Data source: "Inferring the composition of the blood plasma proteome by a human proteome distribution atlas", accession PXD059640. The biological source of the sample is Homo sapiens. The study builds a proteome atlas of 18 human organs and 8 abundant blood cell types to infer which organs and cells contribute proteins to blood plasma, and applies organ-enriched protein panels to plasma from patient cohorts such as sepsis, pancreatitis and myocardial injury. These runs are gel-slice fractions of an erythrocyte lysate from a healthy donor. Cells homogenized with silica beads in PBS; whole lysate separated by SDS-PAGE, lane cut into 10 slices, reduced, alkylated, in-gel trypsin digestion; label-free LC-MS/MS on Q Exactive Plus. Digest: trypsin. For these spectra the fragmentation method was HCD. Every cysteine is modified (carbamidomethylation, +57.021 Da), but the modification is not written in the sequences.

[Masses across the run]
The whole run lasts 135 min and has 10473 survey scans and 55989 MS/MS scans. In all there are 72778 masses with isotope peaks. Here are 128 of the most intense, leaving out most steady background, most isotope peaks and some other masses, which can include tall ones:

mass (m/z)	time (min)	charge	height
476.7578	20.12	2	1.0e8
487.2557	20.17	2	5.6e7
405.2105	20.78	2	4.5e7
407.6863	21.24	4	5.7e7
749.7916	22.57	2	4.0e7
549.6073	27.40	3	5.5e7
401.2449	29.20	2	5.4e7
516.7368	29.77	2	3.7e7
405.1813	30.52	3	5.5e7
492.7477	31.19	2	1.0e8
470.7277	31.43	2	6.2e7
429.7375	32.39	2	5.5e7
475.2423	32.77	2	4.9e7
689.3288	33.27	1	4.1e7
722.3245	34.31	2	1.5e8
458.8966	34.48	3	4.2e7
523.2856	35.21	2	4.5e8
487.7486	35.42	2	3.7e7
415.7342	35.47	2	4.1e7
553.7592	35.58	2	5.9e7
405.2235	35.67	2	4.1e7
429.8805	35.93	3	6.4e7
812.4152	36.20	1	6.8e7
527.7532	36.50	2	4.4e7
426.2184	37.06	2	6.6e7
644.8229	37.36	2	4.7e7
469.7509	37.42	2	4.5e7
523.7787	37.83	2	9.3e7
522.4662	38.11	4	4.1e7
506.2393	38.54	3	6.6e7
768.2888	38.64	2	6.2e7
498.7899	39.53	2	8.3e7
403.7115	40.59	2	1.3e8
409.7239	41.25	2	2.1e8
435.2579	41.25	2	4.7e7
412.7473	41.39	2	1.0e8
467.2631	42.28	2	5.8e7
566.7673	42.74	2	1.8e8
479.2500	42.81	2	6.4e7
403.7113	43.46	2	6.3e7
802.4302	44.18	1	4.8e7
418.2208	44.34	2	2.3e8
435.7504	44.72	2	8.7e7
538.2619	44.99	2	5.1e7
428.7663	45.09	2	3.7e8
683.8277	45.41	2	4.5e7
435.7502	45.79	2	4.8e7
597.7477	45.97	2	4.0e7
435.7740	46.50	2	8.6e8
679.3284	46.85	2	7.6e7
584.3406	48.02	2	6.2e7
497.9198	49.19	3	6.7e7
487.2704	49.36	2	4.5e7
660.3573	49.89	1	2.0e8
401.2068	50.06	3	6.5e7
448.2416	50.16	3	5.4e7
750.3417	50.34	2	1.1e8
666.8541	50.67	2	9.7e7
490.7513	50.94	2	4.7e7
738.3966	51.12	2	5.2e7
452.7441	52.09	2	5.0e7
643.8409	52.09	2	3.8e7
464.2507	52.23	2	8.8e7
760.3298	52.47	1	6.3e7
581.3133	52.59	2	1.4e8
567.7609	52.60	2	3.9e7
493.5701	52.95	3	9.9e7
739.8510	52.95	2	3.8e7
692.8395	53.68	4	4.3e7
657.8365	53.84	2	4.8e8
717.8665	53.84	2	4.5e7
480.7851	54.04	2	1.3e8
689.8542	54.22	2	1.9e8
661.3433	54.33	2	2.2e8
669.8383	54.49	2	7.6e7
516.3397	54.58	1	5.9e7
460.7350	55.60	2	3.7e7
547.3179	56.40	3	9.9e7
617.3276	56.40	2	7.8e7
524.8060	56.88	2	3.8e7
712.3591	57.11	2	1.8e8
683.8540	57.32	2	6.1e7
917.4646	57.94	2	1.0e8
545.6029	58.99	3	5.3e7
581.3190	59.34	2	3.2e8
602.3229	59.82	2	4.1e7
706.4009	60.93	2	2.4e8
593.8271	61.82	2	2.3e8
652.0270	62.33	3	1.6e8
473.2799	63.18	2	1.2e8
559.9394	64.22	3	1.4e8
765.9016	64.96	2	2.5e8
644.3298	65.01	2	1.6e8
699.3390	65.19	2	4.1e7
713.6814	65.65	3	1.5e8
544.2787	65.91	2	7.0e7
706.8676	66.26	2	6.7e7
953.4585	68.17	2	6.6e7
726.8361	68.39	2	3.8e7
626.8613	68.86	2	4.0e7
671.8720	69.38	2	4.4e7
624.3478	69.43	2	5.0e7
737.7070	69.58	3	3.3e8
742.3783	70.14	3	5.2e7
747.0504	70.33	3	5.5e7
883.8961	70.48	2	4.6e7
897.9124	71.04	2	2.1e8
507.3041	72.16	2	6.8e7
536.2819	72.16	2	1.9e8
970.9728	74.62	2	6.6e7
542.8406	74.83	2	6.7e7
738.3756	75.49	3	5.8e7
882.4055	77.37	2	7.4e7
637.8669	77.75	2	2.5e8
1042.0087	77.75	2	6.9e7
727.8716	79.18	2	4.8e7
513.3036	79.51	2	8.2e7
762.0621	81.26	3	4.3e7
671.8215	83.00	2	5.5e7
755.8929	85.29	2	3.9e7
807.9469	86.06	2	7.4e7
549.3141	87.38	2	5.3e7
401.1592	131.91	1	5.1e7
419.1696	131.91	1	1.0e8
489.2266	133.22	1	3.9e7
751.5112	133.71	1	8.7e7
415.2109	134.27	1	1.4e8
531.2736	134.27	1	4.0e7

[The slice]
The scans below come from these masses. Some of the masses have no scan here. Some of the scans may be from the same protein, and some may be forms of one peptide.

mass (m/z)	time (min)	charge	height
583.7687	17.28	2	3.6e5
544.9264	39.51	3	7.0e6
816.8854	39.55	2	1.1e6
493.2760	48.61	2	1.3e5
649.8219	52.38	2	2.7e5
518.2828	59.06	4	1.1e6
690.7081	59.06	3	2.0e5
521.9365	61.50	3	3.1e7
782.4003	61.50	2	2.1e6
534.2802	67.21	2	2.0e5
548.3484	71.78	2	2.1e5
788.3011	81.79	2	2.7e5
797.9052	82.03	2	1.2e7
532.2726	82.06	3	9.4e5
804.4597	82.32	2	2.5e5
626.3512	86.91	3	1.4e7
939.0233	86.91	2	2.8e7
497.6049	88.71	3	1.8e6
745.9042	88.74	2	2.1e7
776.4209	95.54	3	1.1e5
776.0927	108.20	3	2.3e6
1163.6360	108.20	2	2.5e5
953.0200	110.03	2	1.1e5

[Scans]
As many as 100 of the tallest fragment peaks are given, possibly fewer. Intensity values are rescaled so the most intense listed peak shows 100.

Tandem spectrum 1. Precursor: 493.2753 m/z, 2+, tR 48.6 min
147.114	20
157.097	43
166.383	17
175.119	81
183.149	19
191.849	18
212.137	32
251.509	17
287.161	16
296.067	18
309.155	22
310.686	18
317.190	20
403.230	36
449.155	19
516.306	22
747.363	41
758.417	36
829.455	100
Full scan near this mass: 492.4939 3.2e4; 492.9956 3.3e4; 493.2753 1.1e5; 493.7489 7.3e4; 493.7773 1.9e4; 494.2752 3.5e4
Ions assigned: y1 (175.12) | y3 (403.23) | y4 (516.31) | y6 (758.42) | y7 (829.46) | b2 (157.10)
Plausible peptides:
#1 GVANQLLDR: 0.99

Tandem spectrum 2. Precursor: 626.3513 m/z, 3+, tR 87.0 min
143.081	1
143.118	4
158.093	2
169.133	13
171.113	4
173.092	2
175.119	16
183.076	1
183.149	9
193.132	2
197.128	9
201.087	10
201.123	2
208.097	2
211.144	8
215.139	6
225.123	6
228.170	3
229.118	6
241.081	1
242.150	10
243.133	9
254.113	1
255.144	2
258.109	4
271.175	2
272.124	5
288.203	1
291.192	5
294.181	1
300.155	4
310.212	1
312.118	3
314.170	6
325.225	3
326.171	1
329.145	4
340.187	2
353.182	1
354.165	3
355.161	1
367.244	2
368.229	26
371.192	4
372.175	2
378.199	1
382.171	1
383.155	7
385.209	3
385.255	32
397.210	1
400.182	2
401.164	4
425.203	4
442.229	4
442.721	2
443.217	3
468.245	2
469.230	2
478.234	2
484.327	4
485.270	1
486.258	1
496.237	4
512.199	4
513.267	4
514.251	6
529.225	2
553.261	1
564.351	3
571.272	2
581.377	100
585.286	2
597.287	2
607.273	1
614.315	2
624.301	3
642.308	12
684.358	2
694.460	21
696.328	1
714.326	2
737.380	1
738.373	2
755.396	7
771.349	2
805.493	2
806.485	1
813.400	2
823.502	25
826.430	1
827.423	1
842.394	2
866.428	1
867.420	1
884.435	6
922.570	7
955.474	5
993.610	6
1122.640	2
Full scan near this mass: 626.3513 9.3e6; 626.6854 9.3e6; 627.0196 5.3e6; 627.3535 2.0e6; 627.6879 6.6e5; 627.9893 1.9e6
Ions assigned: y1 (175.12) | y2 (288.20) | y3 (385.26) | y3(2+) (193.13) | y4 (484.33) | y5 (581.38) | y5(2+) (291.19) | y6 (694.46) | y7 (823.50) | y8 (922.57) | y9 (993.61) | b2 (242.15) | b3 (371.19) | b4 (442.23) | b5 (513.27) | b6 (642.31) | b7 (755.40) | b8 (884.44) | b9 (955.47) | y1-NH3 (158.09) | y2-NH3 (271.18) | y3-H2O (367.24) | y3-NH3 (368.23) | y5-NH3 (564.35) | y7-H2O (805.49) | b2-NH3 (225.12) | b3-H2O (353.18) | b3-NH3 (354.17) | b4-NH3 (425.20) | b5-NH3 (496.24) | b6-H2O (624.30) | b7-H2O (737.38) | b7-NH3 (738.37) | b8-H2O (866.43) | a5 (485.27) | a6 (614.32) | internal AA (143.08) | internal AV-CO (143.12) | internal PV-CO (169.13) | internal AV (171.11) | internal EA-CO (173.09) | internal EA-H2O (183.08) | internal LP-CO (183.15) | internal PV (197.13) | internal EA (201.09) | internal VE-CO (201.12) | internal LP (211.14) | internal EL-CO (215.14) | internal VE (229.12) | internal EL (243.13) | internal EAA-H2O (254.11) | internal QE (258.11) | internal EAA (272.12) | internal PVP (294.18) | internal EAV (300.16) | internal LPV (310.21) | internal AEL (314.17) | internal QEA (329.15) | internal ELP (340.19) | internal ELE (372.18) | internal AAEL (385.21) | internal QEAA (400.18) | internal EAAE (401.16)
Plausible peptides:
#1 LQEAAELEAVELPVPIR: 0.99

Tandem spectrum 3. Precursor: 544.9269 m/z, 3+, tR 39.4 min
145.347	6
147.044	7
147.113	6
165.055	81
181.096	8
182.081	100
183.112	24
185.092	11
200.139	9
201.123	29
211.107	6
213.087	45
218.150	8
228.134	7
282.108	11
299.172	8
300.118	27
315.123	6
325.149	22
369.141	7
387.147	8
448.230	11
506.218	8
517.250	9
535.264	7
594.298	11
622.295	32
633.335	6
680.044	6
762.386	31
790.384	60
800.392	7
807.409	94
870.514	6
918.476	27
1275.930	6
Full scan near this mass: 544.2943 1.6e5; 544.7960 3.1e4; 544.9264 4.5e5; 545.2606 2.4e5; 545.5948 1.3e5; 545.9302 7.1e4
Ions assigned: y1 (182.08) | b3 (448.23) | b4 (535.26) | b5 (622.30) | b7 (790.38) | b8 (918.48) | b4-H2O (517.25) | a5 (594.30) | a7 (762.39) | internal PDS-H2O (282.11) | internal PDS (300.12)
Plausible peptides:
#1 RYQSSPAKPDSSFY: 0.90

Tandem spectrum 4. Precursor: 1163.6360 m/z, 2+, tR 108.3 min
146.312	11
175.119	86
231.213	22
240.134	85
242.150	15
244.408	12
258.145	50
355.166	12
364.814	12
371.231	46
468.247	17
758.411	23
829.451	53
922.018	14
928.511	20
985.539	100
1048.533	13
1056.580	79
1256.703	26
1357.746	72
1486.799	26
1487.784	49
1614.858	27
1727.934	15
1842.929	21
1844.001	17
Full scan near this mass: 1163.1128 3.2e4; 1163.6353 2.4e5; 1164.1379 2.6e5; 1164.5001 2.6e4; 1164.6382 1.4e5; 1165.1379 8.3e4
Relative to scan 1, this peptide measures about 1340.72 Da heavier. Shared peaks include that scan's y1, y6 and y7.
Ions assigned: y1 (175.12) | y6 (758.41) | y7 (829.45) | y8 (928.51) | y9 (985.54) | y10 (1056.58) | y12 (1256.70) | y13 (1357.75) | y14 (1486.80) | y15 (1614.86) | y16 (1727.93) | y17 (1842.93) | b3 (258.15) | b4 (371.23) | b3-H2O (240.13) | internal LQ (242.15)
Plausible peptides:
#1 GTVLLDLQETSLAGVANQLLDR: 0.99

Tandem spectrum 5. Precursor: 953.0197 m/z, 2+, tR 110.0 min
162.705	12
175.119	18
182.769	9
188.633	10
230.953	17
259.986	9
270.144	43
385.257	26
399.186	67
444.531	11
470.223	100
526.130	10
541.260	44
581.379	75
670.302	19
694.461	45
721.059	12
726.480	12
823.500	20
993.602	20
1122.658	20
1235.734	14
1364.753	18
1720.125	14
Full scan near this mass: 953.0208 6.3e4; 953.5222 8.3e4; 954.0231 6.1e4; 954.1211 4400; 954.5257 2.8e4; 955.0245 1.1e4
Against scan 2, the neutral mass is about 27.99 Da heavier. Recurring here: that scan's y1, y3, y5, y6, y7 and y9. Shifted by that mass: that scan's b2 to 270.14, b3 to 399.19, b4 to 470.22, b5 to 541.26, b6 to 670.30.
Ions assigned: y1 (175.12) | y3 (385.26) | y5 (581.38) | y6 (694.46) | y7 (823.50) | y9 (993.60) | y10 (1122.66) | y11 (1235.73) | b2 (270.14) | b3 (399.19) | b4 (470.22) | b5 (541.26) | b6 (670.30)
Plausible peptides:
#1 (+27.99)-LQEAAELEAVELPVPIR: 0.90

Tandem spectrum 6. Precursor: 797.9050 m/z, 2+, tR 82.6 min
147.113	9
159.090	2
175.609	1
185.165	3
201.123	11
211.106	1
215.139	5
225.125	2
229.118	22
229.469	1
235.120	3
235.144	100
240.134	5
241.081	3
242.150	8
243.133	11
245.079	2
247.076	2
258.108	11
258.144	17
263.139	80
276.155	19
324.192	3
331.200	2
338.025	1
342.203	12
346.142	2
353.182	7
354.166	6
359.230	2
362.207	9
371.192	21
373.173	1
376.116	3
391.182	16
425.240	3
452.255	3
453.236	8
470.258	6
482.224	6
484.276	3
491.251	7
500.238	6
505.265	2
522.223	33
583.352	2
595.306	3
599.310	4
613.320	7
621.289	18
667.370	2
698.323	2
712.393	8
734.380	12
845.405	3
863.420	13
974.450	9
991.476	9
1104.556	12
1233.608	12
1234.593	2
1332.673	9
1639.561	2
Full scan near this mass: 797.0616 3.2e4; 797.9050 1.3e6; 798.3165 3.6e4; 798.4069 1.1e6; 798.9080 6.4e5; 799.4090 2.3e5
Ions assigned: y1 (147.11) | y2 (276.16) | y3 (391.18) | y4 (522.22) | y5 (621.29) | y6 (734.38) | y7 (863.42) | y8 (991.48) | y9 (1104.56) | y10 (1233.61) | y11 (1332.67) | b2 (263.14) | b3 (362.21) | b4 (491.25) | y2-H2O (258.14) | y3-H2O (373.17) | y7-H2O (845.41) | y8-NH3 (974.45) | a2 (235.14) | internal VE-CO (201.12) | internal VE-H2O (211.11) | internal EL-CO (215.14) | internal EL-H2O (225.13) | internal VE (229.12) | internal LQ (242.15) | internal EL (243.13) | internal DE (245.08) | internal MD (247.08) | internal QE (258.11) | internal VEL-H2O (324.19) | internal VEL (342.20) | internal VMD (346.14) | internal ELQ-H2O (353.18) | internal ELQ (371.19) | internal MDE (376.12) | internal VELQ (470.26) | internal LQEL (484.28) | internal ELQE (500.24) | internal YVEL (505.27)
Plausible peptides:
#1 VYVELQELVMDEK: 0.99

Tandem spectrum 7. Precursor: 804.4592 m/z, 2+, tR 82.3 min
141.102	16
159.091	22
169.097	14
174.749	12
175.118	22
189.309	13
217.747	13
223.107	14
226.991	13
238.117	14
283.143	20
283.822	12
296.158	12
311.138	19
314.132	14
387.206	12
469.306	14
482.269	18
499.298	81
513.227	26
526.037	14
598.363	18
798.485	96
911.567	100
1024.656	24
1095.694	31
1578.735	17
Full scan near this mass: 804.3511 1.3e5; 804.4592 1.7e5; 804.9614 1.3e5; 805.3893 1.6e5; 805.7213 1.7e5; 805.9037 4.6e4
Ions assigned: y1 (175.12) | y4 (499.30) | y5 (598.36) | y7 (798.49) | y8 (911.57) | y9 (1024.66) | y10 (1095.69) | b2 (169.10) | b5 (513.23) | y4-NH3 (482.27) | b3-H2O (238.12) | a2 (141.10)
Plausible peptides:
#1 APSEQALLSLVPVQR: 0.99

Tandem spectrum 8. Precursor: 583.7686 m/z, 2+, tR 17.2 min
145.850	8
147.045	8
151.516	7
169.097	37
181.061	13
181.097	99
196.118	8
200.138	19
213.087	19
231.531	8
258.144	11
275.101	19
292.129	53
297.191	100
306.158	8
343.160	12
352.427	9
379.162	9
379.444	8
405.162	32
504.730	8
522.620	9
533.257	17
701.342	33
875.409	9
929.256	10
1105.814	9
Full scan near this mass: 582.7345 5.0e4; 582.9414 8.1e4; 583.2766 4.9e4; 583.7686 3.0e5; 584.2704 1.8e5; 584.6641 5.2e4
Ions assigned: y4 (405.16) | y5 (533.26) | y7 (701.34) | y9 (875.41) | b2 (292.13) | b3 (379.16) | b2-NH3 (275.10) | internal PAK (297.19) | internal SSPA (343.16)
Plausible peptides:
#1 YQSSPAKPDSS: 0.99

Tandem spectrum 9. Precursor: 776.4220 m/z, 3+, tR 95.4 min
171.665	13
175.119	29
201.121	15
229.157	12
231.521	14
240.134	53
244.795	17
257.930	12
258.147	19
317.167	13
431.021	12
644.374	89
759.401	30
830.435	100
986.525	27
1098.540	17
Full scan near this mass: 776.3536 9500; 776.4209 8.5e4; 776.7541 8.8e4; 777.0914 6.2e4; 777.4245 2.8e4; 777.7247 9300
Against scan 4, the neutral mass is about 0.99 Da heavier. The peaks in common include that scan's b3 and y1. Moved by the same mass: that scan's y6 to 759.40, y7 to 830.44, y9 to 986.53.
Ions assigned: y1 (175.12) | y5 (644.37) | y6 (759.40) | y7 (830.44) | y9 (986.53) | b3 (258.15) | b3-H2O (240.13)
Plausible peptides:
#1 GTVLLDLQETSLAGVAN(+0.98)QLLDR: 0.90

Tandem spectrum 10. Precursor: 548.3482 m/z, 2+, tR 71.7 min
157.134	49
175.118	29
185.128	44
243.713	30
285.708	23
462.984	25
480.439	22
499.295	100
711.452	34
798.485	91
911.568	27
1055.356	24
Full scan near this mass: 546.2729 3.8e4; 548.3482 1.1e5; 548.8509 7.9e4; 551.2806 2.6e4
Relative to scan 7, the neutral mass is about 512.22 Da lighter. Recurring here: that scan's y1, y4, y7 and y8.
Ions assigned: y1 (175.12) | y4 (499.30) | y6 (711.45) | y7 (798.49) | y8 (911.57) | b2 (185.13) | a2 (157.13)
Plausible peptides:
#1 ALLSLVPVQR: 0.99

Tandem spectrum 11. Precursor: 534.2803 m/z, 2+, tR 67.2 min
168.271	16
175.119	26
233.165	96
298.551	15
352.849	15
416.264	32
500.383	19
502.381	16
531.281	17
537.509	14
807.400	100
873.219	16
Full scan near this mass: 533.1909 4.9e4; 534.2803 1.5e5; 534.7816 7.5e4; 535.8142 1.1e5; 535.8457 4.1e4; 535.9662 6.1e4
Ions assigned: y1 (175.12) | y3 (416.26) | y4 (531.28) | y6 (807.40) | a2 (233.17)
Plausible peptides:
#1 FIFEDQIR: 0.99

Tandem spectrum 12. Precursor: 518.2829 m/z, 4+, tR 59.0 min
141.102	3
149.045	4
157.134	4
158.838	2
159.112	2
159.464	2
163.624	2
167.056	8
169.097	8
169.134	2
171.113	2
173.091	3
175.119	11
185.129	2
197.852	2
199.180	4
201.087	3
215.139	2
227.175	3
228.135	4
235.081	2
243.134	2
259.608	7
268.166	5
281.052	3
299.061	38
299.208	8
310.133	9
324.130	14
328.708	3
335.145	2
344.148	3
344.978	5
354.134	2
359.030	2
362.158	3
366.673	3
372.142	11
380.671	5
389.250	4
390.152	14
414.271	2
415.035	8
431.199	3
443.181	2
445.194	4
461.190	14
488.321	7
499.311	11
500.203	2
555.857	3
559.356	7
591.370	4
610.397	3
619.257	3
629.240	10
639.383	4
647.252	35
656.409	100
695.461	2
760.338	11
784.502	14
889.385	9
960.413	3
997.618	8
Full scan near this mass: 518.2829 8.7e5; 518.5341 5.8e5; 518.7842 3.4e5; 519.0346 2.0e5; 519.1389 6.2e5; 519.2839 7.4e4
Ions assigned: y1 (175.12) | y3 (389.25) | y4 (488.32) | y5 (559.36) | y6 (656.41) | y6(2+) (328.71) | y7 (784.50) | y10 (997.62) | y10(2+) (499.31) | y11(2+) (555.86) | y12(2+) (591.37) | b3 (390.15) | b4 (461.19) | b5(2+) (259.61) | b6 (647.25) | b6(2+) (324.13) | b7 (760.34) | b7(2+) (380.67) | b8 (889.39) | b8(2+) (445.19) | b9 (960.41) | y6-NH3 (639.38) | b2-H2O (235.08) | b3-H2O (372.14) | b4-H2O (443.18) | b5-H2O (500.20) | b6-H2O (629.24) | a3 (362.16) | a6 (619.26) | internal PA-CO (141.10) | internal AL-CO (157.13) | internal PA (169.10) | internal LG (171.11) | internal EA-CO (173.09) | internal AL (185.13) | internal EA (201.09) | internal LT (215.14) | internal LGG (228.14) | internal EL (243.13) | internal PAV (268.17)
Plausible peptides:
#1 (+27.99)-HSHAGELEALGGVKPAVLTR: 0.85

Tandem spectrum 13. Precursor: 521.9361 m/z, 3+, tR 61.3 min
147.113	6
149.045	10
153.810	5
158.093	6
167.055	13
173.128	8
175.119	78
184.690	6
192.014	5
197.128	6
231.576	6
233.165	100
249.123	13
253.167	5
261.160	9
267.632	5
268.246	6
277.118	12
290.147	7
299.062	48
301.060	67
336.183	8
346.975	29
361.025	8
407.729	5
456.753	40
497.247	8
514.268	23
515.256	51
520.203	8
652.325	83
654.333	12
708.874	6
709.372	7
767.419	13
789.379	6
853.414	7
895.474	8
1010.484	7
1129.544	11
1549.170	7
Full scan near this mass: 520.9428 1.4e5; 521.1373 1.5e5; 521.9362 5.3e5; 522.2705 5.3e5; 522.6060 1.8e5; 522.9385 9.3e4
Ions assigned: y1 (175.12) | y2 (290.15) | y4 (515.26) | y5(2+) (336.18) | y7(2+) (456.75) | y8(2+) (514.27) | y10(2+) (652.33) | y11(2+) (708.87) | b2 (261.16) | y1-NH3 (158.09) | y4-H2O (497.25) | y4-H2O(2+) (249.12) | y5-NH3 (654.33) | y6-NH3 (767.42) | y7-NH3 (895.47) | a2 (233.17) | internal FE (277.12) | internal FEDQ (520.20) | y11(2+) M+1 (709.37)
Plausible peptides:
#1 FIFEDQIRPQDR: 0.99

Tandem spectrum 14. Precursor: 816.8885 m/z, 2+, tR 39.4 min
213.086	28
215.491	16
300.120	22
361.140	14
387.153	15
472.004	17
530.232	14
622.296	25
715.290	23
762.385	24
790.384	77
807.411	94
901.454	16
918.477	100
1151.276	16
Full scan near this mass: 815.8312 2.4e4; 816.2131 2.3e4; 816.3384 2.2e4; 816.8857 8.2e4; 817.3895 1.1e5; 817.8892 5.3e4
The same neutral mass as scan 3, at another charge and at about the same time. Recurring here: that scan's b5, b7 and b8.
Ions assigned: y6 (715.29) | b5 (622.30) | b7 (790.38) | b8 (918.48) | b8-NH3 (901.45) | a7 (762.39) | internal PD (213.09) | internal PDS (300.12) | internal PDSS (387.15)
Plausible peptides:
#1 RYQSSPAKPDSSFY: 0.60

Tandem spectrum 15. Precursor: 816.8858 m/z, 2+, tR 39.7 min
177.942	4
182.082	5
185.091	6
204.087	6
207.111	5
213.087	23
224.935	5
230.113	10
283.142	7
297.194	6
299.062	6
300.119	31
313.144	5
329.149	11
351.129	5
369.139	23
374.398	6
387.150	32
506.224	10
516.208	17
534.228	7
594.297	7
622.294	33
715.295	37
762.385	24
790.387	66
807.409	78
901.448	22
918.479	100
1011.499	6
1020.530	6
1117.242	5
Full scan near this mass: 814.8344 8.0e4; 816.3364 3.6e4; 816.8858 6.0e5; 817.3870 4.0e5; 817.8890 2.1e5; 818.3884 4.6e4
The same neutral mass as scan 3, at another charge and at about the same time. Recurring here: that scan's b5, b7, b8 and y1.
Ions assigned: y1 (182.08) | y2 (329.15) | y6 (715.30) | b5 (622.29) | b7 (790.39) | b8 (918.48) | b8-NH3 (901.45) | a5 (594.30) | a7 (762.39) | internal SP (185.09) | internal PD (213.09) | internal PAK (297.19) | internal PDS (300.12) | internal PDSS (387.15)
Plausible peptides:
#1 RYQSSPAKPDSSFY: 0.90

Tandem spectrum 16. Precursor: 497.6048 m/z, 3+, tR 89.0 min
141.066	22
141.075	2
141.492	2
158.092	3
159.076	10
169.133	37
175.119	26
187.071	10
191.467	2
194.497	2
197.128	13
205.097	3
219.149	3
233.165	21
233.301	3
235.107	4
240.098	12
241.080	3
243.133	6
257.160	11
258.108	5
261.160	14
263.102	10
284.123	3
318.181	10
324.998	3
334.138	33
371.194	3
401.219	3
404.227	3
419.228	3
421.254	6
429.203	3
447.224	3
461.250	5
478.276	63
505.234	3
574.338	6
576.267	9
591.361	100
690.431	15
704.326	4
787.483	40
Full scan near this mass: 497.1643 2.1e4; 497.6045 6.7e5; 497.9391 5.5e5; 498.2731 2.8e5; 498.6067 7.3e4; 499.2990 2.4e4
Ions assigned: y1 (175.12) | y3 (421.25) | y4 (478.28) | y5 (591.36) | y6 (690.43) | y7 (787.48) | b2 (187.07) | b3 (334.14) | b4 (447.22) | b5 (576.27) | b6 (704.33) | y1-NH3 (158.09) | y2-NH3 (257.16) | y3-NH3 (404.23) | y4-NH3 (461.25) | y5-NH3 (574.34) | a2 (159.08) | a4 (419.23) | internal PV-CO (169.13) | internal PV (197.13) | internal GF (205.10) | internal FL-CO (233.17) | internal DF-CO (235.11) | internal EQ-H2O (240.10) | internal LE (243.13) | internal EQ (258.11) | internal FL (261.16) | internal DF (263.10) | internal LGF (318.18) | internal LEQ (371.19)
Plausible peptides:
#1 ADFLEQPVLGFVR: 0.99

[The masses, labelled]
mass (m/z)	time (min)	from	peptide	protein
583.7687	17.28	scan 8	YQSSPAKPDSS	SLC4A1
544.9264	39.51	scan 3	RYQSSPAKPDSSFY	SLC4A1
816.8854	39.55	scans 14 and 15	RYQSSPAKPDSSFY	SLC4A1
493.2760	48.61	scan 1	GVANQLLDR	SLC4A1
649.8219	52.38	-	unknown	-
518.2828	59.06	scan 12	(+27.99)-HSHAGELEALGGVKPAVLTR	SLC4A1
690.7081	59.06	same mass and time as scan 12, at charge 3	(+27.99)-HSHAGELEALGGVKPAVLTR	SLC4A1
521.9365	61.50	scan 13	FIFEDQIRPQDR	SLC4A1
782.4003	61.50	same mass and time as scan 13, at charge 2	FIFEDQIRPQDR	SLC4A1
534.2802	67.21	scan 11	FIFEDQIR	SLC4A1
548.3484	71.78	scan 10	ALLSLVPVQR	SLC4A1
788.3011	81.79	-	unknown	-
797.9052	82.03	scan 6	VYVELQELVMDEK	SLC4A1
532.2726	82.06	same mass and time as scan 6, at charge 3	VYVELQELVMDEK	SLC4A1
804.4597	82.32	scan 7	APSEQALLSLVPVQR	SLC4A1
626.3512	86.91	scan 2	LQEAAELEAVELPVPIR	SLC4A1
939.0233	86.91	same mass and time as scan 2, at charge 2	LQEAAELEAVELPVPIR	SLC4A1
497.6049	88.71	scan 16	ADFLEQPVLGFVR	SLC4A1
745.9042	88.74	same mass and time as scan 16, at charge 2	ADFLEQPVLGFVR	SLC4A1
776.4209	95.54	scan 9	GTVLLDLQETSLAGVAN(+0.98)QLLDR	SLC4A1
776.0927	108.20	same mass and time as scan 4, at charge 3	GTVLLDLQETSLAGVANQLLDR	SLC4A1
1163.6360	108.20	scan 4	GTVLLDLQETSLAGVANQLLDR	SLC4A1
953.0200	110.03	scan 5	(+27.99)-LQEAAELEAVELPVPIR	SLC4A1

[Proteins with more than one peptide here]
- Scans 1, 2, 3, 4, 5, 6, 7, 8, 9, 10, 11, 12, 13, 15 and 16: 12 peptides of Band 3 anion transport protein (SLC4A1, P02730). These scans cover residues 57-69, 117-150, 161-180, 234-263, 326-340 and 346-359 of its 911 residues. Scan 14 may belong here too.